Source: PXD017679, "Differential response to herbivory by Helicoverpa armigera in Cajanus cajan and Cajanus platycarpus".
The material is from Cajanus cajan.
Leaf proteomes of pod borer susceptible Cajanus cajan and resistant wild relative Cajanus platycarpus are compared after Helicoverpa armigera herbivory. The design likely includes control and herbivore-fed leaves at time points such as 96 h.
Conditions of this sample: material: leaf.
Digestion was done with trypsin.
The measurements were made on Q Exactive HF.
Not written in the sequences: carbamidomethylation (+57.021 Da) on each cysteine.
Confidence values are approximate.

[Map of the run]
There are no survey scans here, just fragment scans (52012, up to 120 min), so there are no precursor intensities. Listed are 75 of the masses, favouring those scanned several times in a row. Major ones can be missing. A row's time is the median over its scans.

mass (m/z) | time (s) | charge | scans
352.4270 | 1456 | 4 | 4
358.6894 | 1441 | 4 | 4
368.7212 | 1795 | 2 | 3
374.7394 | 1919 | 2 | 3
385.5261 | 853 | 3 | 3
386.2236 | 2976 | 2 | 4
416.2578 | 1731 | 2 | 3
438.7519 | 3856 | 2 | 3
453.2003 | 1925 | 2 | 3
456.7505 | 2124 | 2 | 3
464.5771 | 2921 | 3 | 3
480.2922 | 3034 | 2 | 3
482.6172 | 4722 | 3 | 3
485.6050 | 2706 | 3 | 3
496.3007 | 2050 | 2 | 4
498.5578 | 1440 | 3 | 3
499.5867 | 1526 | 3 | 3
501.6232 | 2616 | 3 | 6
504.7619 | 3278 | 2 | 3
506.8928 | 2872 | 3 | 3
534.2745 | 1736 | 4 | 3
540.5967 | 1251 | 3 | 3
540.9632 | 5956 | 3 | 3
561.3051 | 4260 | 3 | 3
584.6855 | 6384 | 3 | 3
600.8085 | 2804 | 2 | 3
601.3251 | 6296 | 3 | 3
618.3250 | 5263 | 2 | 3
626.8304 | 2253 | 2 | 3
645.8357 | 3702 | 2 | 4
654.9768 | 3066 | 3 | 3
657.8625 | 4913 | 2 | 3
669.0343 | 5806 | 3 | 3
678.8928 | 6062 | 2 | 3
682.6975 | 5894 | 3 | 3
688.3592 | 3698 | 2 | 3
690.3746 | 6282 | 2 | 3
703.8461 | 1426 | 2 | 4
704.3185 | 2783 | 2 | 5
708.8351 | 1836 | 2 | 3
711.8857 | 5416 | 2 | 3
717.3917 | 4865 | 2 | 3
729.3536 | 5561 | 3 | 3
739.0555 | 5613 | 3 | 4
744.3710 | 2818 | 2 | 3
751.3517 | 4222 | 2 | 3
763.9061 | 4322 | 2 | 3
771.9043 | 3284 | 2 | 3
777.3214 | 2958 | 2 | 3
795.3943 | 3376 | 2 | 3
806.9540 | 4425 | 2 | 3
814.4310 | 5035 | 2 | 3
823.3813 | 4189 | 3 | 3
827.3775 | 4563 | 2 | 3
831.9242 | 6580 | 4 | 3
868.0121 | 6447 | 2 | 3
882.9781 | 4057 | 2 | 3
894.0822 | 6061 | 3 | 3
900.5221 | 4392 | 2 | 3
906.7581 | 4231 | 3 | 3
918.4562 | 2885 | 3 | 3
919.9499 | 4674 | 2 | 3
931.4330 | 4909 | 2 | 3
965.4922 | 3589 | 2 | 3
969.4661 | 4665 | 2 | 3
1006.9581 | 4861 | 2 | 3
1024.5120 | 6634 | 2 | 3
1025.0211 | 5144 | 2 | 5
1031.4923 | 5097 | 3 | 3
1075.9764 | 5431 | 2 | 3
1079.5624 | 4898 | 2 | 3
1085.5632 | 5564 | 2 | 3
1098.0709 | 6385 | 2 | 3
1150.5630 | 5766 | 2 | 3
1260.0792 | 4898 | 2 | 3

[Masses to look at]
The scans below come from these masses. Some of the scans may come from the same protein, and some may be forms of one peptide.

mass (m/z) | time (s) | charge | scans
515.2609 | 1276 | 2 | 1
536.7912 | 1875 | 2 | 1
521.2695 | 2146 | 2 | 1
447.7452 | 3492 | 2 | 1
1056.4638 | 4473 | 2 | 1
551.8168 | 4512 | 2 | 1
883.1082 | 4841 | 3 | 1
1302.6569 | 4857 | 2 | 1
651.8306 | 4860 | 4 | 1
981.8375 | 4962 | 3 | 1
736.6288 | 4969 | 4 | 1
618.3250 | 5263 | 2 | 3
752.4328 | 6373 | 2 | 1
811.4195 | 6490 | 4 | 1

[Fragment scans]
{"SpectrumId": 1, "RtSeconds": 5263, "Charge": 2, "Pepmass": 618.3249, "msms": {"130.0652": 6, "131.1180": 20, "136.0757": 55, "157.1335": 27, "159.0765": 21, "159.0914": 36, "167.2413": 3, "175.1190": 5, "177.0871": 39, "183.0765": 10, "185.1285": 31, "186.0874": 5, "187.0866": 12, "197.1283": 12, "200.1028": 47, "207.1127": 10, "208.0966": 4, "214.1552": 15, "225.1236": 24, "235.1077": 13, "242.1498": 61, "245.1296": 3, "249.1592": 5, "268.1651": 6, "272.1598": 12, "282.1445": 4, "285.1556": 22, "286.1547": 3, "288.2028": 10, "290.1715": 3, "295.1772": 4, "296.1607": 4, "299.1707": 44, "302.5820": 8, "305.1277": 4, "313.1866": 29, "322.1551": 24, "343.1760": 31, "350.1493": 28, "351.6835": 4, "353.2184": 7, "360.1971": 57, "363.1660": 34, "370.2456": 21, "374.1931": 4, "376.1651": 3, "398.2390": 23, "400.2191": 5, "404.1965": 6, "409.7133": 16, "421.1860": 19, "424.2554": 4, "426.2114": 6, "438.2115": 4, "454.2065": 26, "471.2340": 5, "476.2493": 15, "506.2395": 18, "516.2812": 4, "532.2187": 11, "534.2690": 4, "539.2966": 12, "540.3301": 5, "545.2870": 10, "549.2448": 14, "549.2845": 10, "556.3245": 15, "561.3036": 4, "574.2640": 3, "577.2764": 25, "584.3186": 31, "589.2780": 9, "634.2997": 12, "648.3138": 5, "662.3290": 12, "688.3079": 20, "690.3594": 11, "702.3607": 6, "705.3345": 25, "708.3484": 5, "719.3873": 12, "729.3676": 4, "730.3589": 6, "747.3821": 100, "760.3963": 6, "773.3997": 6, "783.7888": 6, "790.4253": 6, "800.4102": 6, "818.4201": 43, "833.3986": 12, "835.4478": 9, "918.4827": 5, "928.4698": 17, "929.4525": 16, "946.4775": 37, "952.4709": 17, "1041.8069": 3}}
Call: IQGVWYAQLAS (prob. 99%)
Source protein: Oxygen-evolving enhancer protein 1, chloroplastic (KK1_012998, A0A151TI42)
Annotation: b6 at 747.3821, b2 at 242.1498, immonium Y at 136.0757, b3 at 299.1707, b7 at 818.4201, y2 at 177.0871, b8 at 946.4775, immonium W at 159.0914, internal YAQ at 363.1660, b5 at 584.3186, internal GVW at 343.1760, internal AQL at 313.1866, b2-NH3 at 225.1236, b4 at 398.2390, internal QGV at 285.1556, y2-H2O at 159.0765, a4 at 370.2456, internal WYA at 421.1860, internal GVWY at 506.2395, b8-H2O at 928.4698, b8-NH3 at 929.4525, a2 at 214.1552, a5 at 556.3245, internal YAQL at 476.2493, internal WYAQ at 549.2448, a6 at 719.3873, y3-H2O at 272.1598, b7-H2O at 800.4102, b6-NH3 at 730.3589, a7 at 790.4253, internal QGVW at 471.2340, a8 at 918.4827, y4-H2O at 400.2191, b6-H2O at 729.3676, b3-NH3 at 282.1445, y3 at 290.1715

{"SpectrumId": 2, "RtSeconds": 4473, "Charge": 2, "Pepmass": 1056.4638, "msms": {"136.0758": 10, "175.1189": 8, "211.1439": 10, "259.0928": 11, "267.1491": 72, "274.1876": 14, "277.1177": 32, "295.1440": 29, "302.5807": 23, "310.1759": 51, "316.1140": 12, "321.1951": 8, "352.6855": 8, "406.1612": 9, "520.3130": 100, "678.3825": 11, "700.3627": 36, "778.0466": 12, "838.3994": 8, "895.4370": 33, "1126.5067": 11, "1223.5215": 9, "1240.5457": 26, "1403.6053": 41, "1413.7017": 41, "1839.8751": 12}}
Call: FFEEGVYNCAGCGTPLYK (prob. 99%)
Source protein: Peptide-methionine (R)-S-oxide reductase (KK1_005387, A0A151U0E9)
Annotation: y4 at 520.3130, a2 at 267.1491, y2 at 310.1759, y12 at 1403.6053, y8 at 895.4370, internal FE at 277.1177, b2 at 295.1440, y11 at 1240.5457, internal EEG at 316.1140, y10 at 1126.5067, internal EE at 259.0928, y6 at 678.3825, internal PL at 211.1439, immonium Y at 136.0758, y11-NH3 at 1223.5215, internal FEE at 406.1612

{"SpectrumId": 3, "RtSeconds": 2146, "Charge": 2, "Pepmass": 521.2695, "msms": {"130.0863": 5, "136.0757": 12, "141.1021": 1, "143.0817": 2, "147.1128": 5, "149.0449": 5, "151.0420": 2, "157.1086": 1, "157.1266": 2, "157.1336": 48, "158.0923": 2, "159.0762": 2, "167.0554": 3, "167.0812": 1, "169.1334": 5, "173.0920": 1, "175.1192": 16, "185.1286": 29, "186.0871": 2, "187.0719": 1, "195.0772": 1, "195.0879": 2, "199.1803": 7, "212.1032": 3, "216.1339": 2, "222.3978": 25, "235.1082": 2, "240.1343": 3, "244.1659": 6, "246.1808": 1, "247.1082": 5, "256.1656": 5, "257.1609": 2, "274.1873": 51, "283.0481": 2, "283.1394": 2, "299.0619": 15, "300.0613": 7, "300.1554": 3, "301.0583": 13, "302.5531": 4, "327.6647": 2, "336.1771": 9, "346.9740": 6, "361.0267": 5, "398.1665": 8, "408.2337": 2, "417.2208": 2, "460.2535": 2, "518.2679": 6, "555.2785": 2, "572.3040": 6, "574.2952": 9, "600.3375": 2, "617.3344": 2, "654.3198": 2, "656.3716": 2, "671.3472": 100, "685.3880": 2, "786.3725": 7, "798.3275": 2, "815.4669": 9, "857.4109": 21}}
Call: ALADPNADVR (prob. 99%)
Source protein: Translational activator GCN1 (KK1_011125, A0A151TXV6)
Annotation: y6 at 671.3472, y2 at 274.1873, a2 at 157.1336, b2 at 185.1286, y8 at 857.4109, y1 at 175.1192, y6++ at 336.1771, y5 at 574.2952, internal ADPN at 398.1665, y7 at 786.3725, b3 at 256.1656, internal LAD at 300.1554, internal PN at 212.1032, y1-NH3 at 158.0923, y2-NH3 at 257.1609, y6-NH3++ at 327.6647, internal AD-CO at 159.0762, internal PNA at 283.1394, y4 at 460.2535, internal NA at 186.0871, y6-NH3 at 654.3198, y1-H2O at 157.1086, internal AD at 187.0719

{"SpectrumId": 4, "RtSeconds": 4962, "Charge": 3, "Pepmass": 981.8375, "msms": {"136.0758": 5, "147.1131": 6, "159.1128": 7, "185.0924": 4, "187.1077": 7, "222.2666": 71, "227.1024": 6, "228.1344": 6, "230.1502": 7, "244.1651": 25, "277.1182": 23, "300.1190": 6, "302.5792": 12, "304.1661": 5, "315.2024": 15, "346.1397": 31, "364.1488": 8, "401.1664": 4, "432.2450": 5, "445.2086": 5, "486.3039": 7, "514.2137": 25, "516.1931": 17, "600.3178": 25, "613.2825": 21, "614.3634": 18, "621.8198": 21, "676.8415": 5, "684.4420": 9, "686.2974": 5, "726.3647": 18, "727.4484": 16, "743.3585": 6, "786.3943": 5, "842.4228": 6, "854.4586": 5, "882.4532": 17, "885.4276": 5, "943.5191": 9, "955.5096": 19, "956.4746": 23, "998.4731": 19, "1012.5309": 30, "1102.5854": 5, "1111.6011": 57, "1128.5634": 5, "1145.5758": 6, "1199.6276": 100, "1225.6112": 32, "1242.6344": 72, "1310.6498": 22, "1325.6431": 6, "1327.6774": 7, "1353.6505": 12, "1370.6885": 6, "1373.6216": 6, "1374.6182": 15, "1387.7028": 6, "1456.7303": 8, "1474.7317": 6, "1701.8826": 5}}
Call: TKPETGEVIGVFESVQPSDTDLGAK[Carbamyl]APK (prob. 90%)
Source protein: Oxygen-evolving enhancer protein 1, chloroplastic (KK1_012998, A0A151TI42)
Annotation: y12 at 1242.6344, b11 at 1111.6011, y12-NH3 at 1225.6112, internal FES-H2O at 346.1397, b10 at 1012.5309, y2 at 244.1651, internal PETGE at 514.2137, internal FE at 277.1182, y12++ at 621.8198, internal PETGEV at 613.2825, b9 at 955.5096, y6 at 614.3634, internal PSDTD at 516.1931, y7 at 727.4484, y3 at 315.2024, y13-NH3 at 1353.6505, y9 at 943.5191, internal FES at 364.1488, b14-H2O at 1456.7303, internal SV at 187.1077, b2 at 230.1502, y4 at 486.3039, internal SV-CO at 159.1128, b8 at 842.4228, b13 at 1387.7028, b7 at 743.3585, internal PSD at 300.1190, b14 at 1474.7317, y1 at 147.1131, y11 at 1145.5758, internal VQ at 228.1344, y13 at 1370.6885, internal PE at 227.1024, b16 at 1701.8826, y13-H2O++ at 676.8415, internal GVF at 304.1661, y11-NH3 at 1128.5634, internal PSDT at 401.1664, internal PS at 185.0924

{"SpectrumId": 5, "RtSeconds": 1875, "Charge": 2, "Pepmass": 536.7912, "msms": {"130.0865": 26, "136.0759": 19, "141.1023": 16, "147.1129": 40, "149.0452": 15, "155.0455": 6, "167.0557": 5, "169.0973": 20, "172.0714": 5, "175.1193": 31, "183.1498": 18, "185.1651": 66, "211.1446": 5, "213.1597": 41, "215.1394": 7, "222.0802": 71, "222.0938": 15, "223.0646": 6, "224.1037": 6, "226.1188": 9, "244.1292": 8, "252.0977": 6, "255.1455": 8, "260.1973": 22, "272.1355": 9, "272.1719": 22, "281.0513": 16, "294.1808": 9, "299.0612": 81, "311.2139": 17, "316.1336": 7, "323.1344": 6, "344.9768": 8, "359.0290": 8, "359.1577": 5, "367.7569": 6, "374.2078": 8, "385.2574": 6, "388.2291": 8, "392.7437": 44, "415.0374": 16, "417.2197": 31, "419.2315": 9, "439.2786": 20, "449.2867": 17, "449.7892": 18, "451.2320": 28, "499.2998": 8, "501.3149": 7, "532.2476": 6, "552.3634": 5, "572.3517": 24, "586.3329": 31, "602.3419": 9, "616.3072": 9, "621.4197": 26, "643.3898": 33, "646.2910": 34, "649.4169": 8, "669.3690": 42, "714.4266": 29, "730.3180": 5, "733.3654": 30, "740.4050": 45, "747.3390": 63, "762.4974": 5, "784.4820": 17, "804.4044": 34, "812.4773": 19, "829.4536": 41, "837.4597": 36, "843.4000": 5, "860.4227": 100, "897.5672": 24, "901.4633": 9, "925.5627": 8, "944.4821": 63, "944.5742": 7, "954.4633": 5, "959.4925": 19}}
Call: KDDAAALVNR (prob. 99%)
Source protein: Translational activator GCN1 (KK1_011125, A0A151TXV6)
Annotation: y9 at 944.4821, y8 at 829.4536, y6 at 643.3898, y1 at 175.1193, y7 at 714.4266, y5 at 572.3517, b2-H2O at 226.1188, y2-NH3 at 272.1355, b2 at 244.1292, y3 at 388.2291, y4 at 501.3149, b3 at 359.1577

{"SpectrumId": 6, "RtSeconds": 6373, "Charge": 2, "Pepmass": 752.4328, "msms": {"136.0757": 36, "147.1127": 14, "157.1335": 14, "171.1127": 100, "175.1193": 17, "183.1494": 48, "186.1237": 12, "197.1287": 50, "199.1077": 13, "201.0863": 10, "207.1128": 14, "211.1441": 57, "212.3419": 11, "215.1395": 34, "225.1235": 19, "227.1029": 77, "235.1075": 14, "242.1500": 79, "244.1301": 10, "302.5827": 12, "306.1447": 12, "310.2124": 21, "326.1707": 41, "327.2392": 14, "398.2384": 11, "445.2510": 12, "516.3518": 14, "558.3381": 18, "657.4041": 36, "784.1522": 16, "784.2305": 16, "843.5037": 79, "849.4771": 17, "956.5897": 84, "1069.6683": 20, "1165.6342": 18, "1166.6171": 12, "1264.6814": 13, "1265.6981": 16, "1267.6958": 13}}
Call: YAAEILSVVLAQAR (prob. 98%)
Source protein: Translational activator GCN1 (KK1_011125, A0A151TXV6)
Annotation: y9 at 956.5897, y8 at 843.5037, y6 at 657.4041, immonium Y at 136.0757, y10 at 1069.6683, y5 at 558.3381, y1 at 175.1193, b2 at 235.1075, a2 at 207.1128, b3 at 306.1447, y4 at 445.2510

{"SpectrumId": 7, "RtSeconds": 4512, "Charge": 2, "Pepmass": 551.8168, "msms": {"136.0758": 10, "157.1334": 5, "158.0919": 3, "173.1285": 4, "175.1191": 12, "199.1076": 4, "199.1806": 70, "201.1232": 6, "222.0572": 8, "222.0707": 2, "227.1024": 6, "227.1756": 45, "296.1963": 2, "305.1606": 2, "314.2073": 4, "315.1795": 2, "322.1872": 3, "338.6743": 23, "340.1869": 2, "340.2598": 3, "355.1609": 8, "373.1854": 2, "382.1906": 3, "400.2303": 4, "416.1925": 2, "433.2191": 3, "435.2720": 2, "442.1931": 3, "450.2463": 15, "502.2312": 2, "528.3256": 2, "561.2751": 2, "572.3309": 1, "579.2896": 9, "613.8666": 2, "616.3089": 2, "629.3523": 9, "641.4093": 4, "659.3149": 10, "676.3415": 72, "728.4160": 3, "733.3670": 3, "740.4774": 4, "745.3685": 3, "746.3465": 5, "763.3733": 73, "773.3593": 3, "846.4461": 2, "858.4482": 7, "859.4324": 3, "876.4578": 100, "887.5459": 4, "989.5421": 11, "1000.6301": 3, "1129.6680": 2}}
Call: unidentified

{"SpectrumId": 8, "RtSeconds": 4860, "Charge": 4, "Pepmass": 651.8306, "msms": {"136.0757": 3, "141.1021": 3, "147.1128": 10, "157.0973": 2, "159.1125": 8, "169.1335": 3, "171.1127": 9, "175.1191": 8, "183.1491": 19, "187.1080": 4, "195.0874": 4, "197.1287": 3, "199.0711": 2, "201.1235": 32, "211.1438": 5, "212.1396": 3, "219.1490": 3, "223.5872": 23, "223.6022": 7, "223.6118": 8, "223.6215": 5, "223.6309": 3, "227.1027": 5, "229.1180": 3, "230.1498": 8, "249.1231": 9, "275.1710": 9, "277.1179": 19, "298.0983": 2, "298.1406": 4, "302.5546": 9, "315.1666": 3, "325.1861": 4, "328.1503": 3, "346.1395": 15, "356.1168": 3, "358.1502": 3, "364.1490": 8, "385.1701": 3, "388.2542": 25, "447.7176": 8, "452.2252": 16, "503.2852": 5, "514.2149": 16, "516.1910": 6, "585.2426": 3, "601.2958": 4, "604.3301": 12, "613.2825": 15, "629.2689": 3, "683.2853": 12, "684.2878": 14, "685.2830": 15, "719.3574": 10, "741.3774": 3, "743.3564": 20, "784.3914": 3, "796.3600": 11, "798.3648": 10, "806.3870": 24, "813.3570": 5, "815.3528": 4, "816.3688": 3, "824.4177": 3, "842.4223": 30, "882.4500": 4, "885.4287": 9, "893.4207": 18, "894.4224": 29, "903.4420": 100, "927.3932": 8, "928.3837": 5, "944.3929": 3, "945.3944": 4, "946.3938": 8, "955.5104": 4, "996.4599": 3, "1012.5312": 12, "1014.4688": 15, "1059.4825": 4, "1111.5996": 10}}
Relative to scan 4, the neutral mass is about 339.20 Da lighter. Shared peaks include that scan's b2, b7, b8, b9, b10, b11 and y1. Shifted by that mass: that scan's y6 to 275.1710 (y3 here), y7 to 388.2542 (y4 here), y9 to 604.3301 (y6 here), y11 to 806.3870 (y8 here), y12 to 903.4420 (y9 here).
Call: TKPETGEVIGVFESVQPSDTDLGAK (prob. 99%)
Source protein: Oxygen-evolving enhancer protein 1, chloroplastic (KK1_012998, A0A151TI42)
Annotation: y9 at 903.4420, y2-NH3 at 201.1235, b8 at 842.4223, y4 at 388.2542, y8 at 806.3870, b7 at 743.3564, internal FE at 277.1179, y9++ at 452.2252, internal PETGE at 514.2149, internal FES-H2O at 346.1395, y10-NH3 at 1014.4688, internal PETGEV at 613.2825, b10 at 1012.5312, y6 at 604.3301, y1 at 147.1128, y7 at 719.3574, b11 at 1111.5996, y3 at 275.1710, y9-H2O at 885.4287, internal FE-CO at 249.1231, internal IG at 171.1127, internal SV-CO at 159.1125, b2 at 230.1498, internal FES at 364.1490, internal PSDTD at 516.1910, internal PE at 227.1027, y5 at 503.2852, internal SV at 187.1080, internal VQP at 325.1861, b9 at 955.5104, internal PET at 328.1503, internal EV at 229.1180, b8-H2O at 824.4177, internal SVQ at 315.1666, b2-H2O at 212.1396, internal PETG at 385.1701, internal GV at 157.0973

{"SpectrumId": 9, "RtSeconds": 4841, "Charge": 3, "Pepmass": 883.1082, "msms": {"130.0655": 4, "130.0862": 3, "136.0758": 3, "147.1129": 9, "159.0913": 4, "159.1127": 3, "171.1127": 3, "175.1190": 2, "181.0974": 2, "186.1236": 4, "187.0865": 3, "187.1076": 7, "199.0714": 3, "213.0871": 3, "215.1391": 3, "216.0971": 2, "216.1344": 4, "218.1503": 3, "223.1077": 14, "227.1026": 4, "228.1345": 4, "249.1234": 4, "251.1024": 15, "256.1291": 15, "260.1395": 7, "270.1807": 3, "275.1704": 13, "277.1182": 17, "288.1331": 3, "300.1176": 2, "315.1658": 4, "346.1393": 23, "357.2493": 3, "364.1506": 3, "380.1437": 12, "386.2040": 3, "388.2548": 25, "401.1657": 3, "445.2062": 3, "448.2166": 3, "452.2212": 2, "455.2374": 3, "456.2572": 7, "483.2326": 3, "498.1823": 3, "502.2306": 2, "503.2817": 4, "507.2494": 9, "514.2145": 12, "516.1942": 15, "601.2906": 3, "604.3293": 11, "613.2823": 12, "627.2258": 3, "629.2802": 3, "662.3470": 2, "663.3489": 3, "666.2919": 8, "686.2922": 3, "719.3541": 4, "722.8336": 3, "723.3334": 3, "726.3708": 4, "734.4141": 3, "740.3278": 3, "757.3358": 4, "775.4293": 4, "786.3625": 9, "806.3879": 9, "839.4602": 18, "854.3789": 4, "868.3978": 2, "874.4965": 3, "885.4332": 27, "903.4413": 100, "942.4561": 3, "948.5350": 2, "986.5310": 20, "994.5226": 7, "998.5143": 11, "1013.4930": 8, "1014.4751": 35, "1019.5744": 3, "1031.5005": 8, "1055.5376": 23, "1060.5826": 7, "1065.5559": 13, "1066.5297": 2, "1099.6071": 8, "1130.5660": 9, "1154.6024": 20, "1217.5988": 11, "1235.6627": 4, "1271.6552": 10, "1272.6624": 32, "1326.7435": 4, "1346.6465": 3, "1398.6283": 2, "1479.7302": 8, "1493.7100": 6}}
Against scan 8, the neutral mass is about 43.01 Da heavier. The peaks in common include scan 8's y3, y4, y5, y6, y7, y8, y9 and y9++. Moved by the same mass: that scan's b7 to 786.3625, b8 to 885.4332, b9 to 998.5143, b10 to 1055.5376, b11 to 1154.6024.
Call: TK[Carbamyl]PETGEVIGVFESVQPSDTDLGAK (prob. 55%); else [Carbamyl]-TKPETGEVIGVFESVQPSDTDLGAK (prob. 30%)
Too few site-determining ions to place the modification firmly.
Source protein: Oxygen-evolving enhancer protein 1, chloroplastic (KK1_012998, A0A151TI42)
Annotation for the leading candidate: y9 at 903.4413, y10-NH3 at 1014.4751, b8 at 885.4332, y4 at 388.2548, internal FES-H2O at 346.1393, b10 at 1055.5376, b11 at 1154.6024, internal FE at 277.1182, internal PSDTD at 516.1942, b2-NH3 at 256.1291, y3 at 275.1704, internal PETGE at 514.2145, internal PETGEV at 613.2823, b9 at 998.5143, y6 at 604.3293, y12 at 1217.5988, y11 at 1130.5660, b7 at 786.3625, y8 at 806.3879, y1 at 147.1129, y10-H2O++ at 507.2494, y10-H2O at 1013.4930, y10 at 1031.5005, internal SV at 187.1076, y14 at 1493.7100, y5 at 503.2817, internal SVQ at 315.1658, y7 at 719.3541, internal FE-CO at 249.1234, internal VQ at 228.1345, internal PE at 227.1026, internal PSDT at 401.1657, y13 at 1346.6465, internal PSDTDL at 629.2802, internal FES at 364.1506, y1-NH3 at 130.0862, internal VIG at 270.1807, internal SV-CO at 159.1127, y2 at 218.1503, internal IG at 171.1127, y21-NH3++ at 1066.5297, b8-NH3 at 868.3978, y9++ at 452.2212, internal PSD at 300.1176

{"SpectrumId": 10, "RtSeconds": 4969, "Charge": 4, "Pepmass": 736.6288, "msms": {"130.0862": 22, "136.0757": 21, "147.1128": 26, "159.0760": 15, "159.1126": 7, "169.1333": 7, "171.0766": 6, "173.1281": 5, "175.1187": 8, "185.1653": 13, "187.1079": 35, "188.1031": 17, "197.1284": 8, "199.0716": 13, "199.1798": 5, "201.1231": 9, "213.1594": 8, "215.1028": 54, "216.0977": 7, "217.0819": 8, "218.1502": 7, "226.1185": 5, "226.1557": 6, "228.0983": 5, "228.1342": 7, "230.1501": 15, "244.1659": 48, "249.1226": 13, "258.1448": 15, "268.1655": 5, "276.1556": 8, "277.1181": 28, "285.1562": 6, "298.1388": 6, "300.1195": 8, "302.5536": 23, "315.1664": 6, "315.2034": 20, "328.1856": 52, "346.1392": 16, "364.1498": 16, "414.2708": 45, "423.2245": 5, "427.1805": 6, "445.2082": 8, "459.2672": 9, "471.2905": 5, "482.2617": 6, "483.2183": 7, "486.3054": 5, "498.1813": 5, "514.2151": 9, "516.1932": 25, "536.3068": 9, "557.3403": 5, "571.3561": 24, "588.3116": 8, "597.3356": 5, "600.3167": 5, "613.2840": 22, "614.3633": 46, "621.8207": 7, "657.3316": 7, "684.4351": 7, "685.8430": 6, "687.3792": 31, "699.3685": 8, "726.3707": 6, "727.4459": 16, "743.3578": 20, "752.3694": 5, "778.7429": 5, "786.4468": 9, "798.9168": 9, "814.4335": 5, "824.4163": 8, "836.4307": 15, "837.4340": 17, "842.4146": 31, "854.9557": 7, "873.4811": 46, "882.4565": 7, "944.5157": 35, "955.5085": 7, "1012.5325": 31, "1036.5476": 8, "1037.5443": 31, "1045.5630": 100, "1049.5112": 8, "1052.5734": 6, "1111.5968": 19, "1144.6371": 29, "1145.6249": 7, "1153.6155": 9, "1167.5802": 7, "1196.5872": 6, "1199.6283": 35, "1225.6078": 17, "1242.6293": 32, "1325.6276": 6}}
The same neutral mass as scan 4, at another charge and at about the same time. Recurring here: scan 4's y1, y2, y3, y4, y6, y7, y12 and y12++.
Call: TKPETGEVIGVFESVQPSDTDLGAK[Carbamyl]APK (prob. 90%)
Source protein: Oxygen-evolving enhancer protein 1, chloroplastic (KK1_012998, A0A151TI42)
Annotation: y2 at 244.1659, y6 at 614.3633, y12 at 1242.6293, b10 at 1012.5325, y1 at 147.1128, internal PSDTD at 516.1932, internal PETGEV at 613.2840, y1-NH3 at 130.0862, b7 at 743.3578, y3 at 315.2034, b11 at 1111.5968, y12-NH3 at 1225.6078, internal FES at 364.1498, internal FES-H2O at 346.1392, y7 at 727.4459, b2 at 230.1501, internal PETGE at 514.2151, internal PSD at 300.1195, b8-H2O at 824.4163, y12++ at 621.8207, b9 at 955.5085, y13++ at 685.8430, internal SVQ at 315.1664, y2-H2O at 226.1557, y5 at 557.3403, y6-NH3 at 597.3356, y4 at 486.3054

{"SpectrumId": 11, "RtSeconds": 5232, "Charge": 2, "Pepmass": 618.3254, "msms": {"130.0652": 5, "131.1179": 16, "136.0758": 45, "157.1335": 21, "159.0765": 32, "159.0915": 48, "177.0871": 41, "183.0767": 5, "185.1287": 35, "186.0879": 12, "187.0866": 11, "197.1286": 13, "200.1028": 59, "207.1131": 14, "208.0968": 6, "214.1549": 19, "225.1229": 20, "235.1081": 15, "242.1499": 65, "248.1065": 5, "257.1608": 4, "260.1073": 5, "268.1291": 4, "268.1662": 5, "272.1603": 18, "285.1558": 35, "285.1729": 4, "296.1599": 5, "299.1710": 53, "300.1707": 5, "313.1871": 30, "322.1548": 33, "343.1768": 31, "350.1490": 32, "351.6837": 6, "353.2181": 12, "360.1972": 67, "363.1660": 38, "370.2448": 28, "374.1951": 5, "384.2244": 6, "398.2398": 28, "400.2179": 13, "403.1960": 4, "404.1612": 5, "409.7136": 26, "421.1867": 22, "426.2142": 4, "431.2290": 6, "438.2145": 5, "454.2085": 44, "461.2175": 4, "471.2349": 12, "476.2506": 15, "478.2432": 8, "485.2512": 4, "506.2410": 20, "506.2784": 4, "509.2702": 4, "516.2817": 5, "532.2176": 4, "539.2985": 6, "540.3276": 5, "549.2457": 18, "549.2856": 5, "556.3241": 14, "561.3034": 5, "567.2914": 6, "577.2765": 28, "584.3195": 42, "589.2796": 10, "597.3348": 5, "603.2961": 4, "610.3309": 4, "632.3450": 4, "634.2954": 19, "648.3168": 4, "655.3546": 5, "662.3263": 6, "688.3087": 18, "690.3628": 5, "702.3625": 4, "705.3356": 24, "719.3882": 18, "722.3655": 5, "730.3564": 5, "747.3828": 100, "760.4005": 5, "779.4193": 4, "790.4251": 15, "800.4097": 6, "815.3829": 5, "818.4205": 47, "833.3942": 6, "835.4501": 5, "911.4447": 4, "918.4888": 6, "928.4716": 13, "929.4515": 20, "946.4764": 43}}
The same precursor as scan 1. Shared peaks include that scan's b2, b3, b4, b5, b6, b7, b8 and y2.
Call: IQGVWYAQLAS (prob. 99%)
Source protein: Oxygen-evolving enhancer protein 1, chloroplastic (KK1_012998, A0A151TI42)
Annotation: b6 at 747.3828, b2 at 242.1499, b3 at 299.1710, immonium W at 159.0915, b7 at 818.4205, immonium Y at 136.0758, b8 at 946.4764, b5 at 584.3195, y2 at 177.0871, internal YAQ at 363.1660, internal QGV at 285.1558, y2-H2O at 159.0765, internal GVW at 343.1768, internal AQL at 313.1871, b4 at 398.2398, a4 at 370.2448, internal WYA at 421.1867, b2-NH3 at 225.1229, internal GVWY at 506.2410, b8-NH3 at 929.4515, a2 at 214.1549, a6 at 719.3882, internal WYAQ at 549.2457, y3-H2O at 272.1603, internal YAQL at 476.2506, a7 at 790.4251, a5 at 556.3241, y4-H2O at 400.2179, b8-H2O at 928.4716, internal QGVW at 471.2349, b7-H2O at 800.4097, a8 at 918.4888, internal AQLA at 384.2244, b5-NH3 at 567.2914, b6-NH3 at 730.3564

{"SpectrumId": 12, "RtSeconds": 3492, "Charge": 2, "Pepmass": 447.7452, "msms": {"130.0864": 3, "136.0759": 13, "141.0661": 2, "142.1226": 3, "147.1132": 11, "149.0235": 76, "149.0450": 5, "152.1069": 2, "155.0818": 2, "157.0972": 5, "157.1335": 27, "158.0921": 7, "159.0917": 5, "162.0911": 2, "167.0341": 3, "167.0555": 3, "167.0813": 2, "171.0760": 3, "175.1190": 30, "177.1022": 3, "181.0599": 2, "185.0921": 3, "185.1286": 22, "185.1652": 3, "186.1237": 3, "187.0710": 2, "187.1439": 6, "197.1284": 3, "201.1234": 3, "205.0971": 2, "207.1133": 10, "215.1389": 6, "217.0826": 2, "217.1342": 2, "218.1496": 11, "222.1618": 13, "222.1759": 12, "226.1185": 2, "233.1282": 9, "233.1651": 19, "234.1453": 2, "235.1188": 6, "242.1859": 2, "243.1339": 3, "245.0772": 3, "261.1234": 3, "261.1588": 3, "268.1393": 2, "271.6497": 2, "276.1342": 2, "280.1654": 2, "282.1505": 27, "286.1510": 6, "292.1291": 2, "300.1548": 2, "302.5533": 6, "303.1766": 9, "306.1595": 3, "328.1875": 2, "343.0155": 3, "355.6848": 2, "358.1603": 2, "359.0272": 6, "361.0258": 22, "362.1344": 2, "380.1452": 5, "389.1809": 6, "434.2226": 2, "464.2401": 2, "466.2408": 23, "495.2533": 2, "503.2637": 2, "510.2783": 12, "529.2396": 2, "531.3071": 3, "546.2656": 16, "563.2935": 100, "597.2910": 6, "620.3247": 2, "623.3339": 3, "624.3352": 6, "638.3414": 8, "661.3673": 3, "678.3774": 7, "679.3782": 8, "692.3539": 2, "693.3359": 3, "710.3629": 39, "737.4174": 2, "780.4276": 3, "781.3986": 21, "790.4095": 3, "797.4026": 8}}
Call: LAFPYQR (prob. 95%)
Source protein: Translational activator GCN1 (KK1_011125, A0A151TXV6)
Annotation: y4 at 563.2935, y5 at 710.3629, y1 at 175.1190, a2 at 157.1335, y4++ at 282.1505, y3 at 466.2408, b2 at 185.1286, y6 at 781.3986, y4-NH3 at 546.2656, immonium Y at 136.0759, internal PY-CO at 233.1282, y2 at 303.1766, y1-NH3 at 158.0921, y2-NH3 at 286.1510, internal PYQ at 389.1809, internal PY at 261.1234, y5-NH3 at 693.3359, internal YQ at 292.1291, y5++ at 355.6848

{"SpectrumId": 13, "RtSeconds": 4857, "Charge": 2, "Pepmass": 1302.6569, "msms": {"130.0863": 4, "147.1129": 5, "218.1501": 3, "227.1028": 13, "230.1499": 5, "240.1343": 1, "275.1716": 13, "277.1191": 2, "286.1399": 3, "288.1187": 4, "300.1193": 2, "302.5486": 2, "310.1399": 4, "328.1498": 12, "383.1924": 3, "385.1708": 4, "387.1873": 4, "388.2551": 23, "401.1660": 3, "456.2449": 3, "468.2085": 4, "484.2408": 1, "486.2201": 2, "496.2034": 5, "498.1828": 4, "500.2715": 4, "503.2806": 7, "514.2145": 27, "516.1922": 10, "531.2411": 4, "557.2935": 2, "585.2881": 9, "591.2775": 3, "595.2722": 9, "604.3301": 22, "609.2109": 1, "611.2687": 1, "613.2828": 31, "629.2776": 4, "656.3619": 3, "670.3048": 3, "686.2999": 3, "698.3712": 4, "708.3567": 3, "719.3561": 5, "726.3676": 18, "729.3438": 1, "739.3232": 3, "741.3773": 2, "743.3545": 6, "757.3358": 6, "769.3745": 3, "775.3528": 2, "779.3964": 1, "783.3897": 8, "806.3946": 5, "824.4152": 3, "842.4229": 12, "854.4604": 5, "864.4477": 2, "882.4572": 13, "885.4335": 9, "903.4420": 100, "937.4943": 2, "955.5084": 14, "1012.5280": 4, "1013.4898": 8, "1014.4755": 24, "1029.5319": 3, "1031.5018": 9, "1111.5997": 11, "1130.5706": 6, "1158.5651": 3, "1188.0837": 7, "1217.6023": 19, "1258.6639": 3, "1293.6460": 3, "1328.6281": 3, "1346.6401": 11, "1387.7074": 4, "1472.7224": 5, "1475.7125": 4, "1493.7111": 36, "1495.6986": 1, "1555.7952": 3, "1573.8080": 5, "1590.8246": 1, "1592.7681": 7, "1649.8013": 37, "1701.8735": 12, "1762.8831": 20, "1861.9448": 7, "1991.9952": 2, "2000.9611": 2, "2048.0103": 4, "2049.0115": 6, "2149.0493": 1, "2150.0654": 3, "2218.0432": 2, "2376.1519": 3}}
Same neutral mass as scan 8, at another charge and at about the same time. Recurring here: scan 8's y1, y3, y4, y5, y6, y7, y8 and y9.
Call: TKPETGEVIGVFESVQPSDTDLGAK (prob. 99%)
Source protein: Oxygen-evolving enhancer protein 1, chloroplastic (KK1_012998, A0A151TI42)
Annotation: y9 at 903.4420, y16 at 1649.8013, y14 at 1493.7111, internal PETGEV at 613.2828, internal PETGE at 514.2145, y10-NH3 at 1014.4755, y4 at 388.2551, y6 at 604.3301, y17 at 1762.8831, y12 at 1217.6023, b9 at 955.5084, y3 at 275.1716, internal PE at 227.1028, internal PET at 328.1498, b8 at 842.4229, b16 at 1701.8735, y13 at 1346.6401, b11 at 1111.5997, internal PSDTD at 516.1922, y9-H2O at 885.4335, y10 at 1031.5018, y10-H2O at 1013.4898, y23++ at 1188.0837, y5 at 503.2806, y15 at 1592.7681, y18 at 1861.9448, y20 isotope at 2049.0115, b7 at 743.3545, y11 at 1130.5706, y1 at 147.1129, y7 at 719.3561, y8 at 806.3946, b15 at 1573.8080, b2 at 230.1499, internal ETG at 288.1187, internal TGEV at 387.1873, b10 at 1012.5280, internal PET-H2O at 310.1399, internal PSDTDL at 629.2776, y1-NH3 at 130.0863, internal PETG at 385.1708, b13 at 1387.7074, y14-H2O at 1475.7125, y20 at 2048.0103, b4 at 456.2449, y13-H2O at 1328.6281, b15-H2O at 1555.7952, internal GEV at 286.1399, b8-H2O at 824.4152, b12 at 1258.6639, precursor-H2O++ at 1293.6460, internal PSDT at 401.1660, y21 isotope at 2150.0654, y2 at 218.1501, b9-H2O at 937.4943, b5 at 557.2935, b19 at 2000.9611, internal PSD at 300.1193, internal FE at 277.1191, y21 at 2149.0493

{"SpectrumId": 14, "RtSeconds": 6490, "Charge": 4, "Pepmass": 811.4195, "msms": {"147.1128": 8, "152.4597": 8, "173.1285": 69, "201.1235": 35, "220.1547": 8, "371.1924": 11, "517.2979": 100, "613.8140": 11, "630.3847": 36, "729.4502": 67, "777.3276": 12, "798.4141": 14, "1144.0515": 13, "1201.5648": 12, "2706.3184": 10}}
Call: SLIEAFHPLYLQMSHEDFQNIVIPSSVK (prob. 90%)
Source protein: Translational activator GCN1 (KK1_011125, A0A151TXV6)
Annotation: y5 at 517.2979, a2 at 173.1285, y7 at 729.4502, y6 at 630.3847, b2 at 201.1235, b7 at 798.4141, b19++ at 1144.0515, internal PSSV at 371.1924, y1 at 147.1128

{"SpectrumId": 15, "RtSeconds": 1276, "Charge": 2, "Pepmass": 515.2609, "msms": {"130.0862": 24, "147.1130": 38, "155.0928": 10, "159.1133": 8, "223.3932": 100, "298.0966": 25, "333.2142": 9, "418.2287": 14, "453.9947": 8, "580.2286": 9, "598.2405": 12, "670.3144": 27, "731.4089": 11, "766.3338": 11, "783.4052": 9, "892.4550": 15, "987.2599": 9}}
Call: HCVNSVSVK (prob. 99%)
Source protein: Peptide-methionine (R)-S-oxide reductase (KK1_005387, A0A151U0E9)
Annotation: y1 at 147.1130, b2 at 298.0966, y1-NH3 at 130.0862, y8 at 892.4550, b5 at 598.2405, b7-H2O at 766.3338, y3 at 333.2142, b5-H2O at 580.2286

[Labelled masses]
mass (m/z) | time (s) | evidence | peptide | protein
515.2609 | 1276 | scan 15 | HCVNSVSVK | Peptide-methionine (R)-S-oxide reductase (A0A151U0E9)
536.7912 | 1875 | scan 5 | KDDAAALVNR | Translational activator GCN1 (A0A151TXV6)
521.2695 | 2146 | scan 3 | ALADPNADVR | Translational activator GCN1 (A0A151TXV6)
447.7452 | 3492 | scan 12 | LAFPYQR | Translational activator GCN1 (A0A151TXV6)
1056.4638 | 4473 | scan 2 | FFEEGVYNCAGCGTPLYK | Peptide-methionine (R)-S-oxide reductase (A0A151U0E9)
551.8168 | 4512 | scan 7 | unlabelled | -
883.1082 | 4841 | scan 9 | TK[Carbamyl]PETGEVIGVFESVQPSDTDLGAK (site uncertain) | Oxygen-evolving enhancer protein 1, chloroplastic (A0A151TI42)
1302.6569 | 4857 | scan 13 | TKPETGEVIGVFESVQPSDTDLGAK | Oxygen-evolving enhancer protein 1, chloroplastic (A0A151TI42)
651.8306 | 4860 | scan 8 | TKPETGEVIGVFESVQPSDTDLGAK | Oxygen-evolving enhancer protein 1, chloroplastic (A0A151TI42)
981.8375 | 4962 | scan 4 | TKPETGEVIGVFESVQPSDTDLGAK[Carbamyl]APK | Oxygen-evolving enhancer protein 1, chloroplastic (A0A151TI42)
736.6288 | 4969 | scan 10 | TKPETGEVIGVFESVQPSDTDLGAK[Carbamyl]APK | Oxygen-evolving enhancer protein 1, chloroplastic (A0A151TI42)
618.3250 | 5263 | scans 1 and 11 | IQGVWYAQLAS | Oxygen-evolving enhancer protein 1, chloroplastic (A0A151TI42)
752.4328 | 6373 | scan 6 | YAAEILSVVLAQAR | Translational activator GCN1 (A0A151TXV6)
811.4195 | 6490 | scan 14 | SLIEAFHPLYLQMSHEDFQNIVIPSSVK | Translational activator GCN1 (A0A151TXV6)

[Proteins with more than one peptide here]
- Scans 1, 4, 8, 9, 10, 11 and 13: 3 peptides of Oxygen-evolving enhancer protein 1, chloroplastic (KK1_012998, A0A151TI42). These scans cover residues 228-255 and 259-269 of its 269 residues.
- Scans 2 and 15: 2 peptides of Peptide-methionine (R)-S-oxide reductase (KK1_005387, A0A151U0E9). These scans cover residues 42-59 and 120-128 of its 138 residues.
- Scans 3, 5, 6, 12 and 14: 5 peptides of Translational activator GCN1 (KK1_011125, A0A151TXV6). These scans cover residues 231-258, 285-298, 343-349, 1201-1210 and 1309-1318 of its 2604 residues.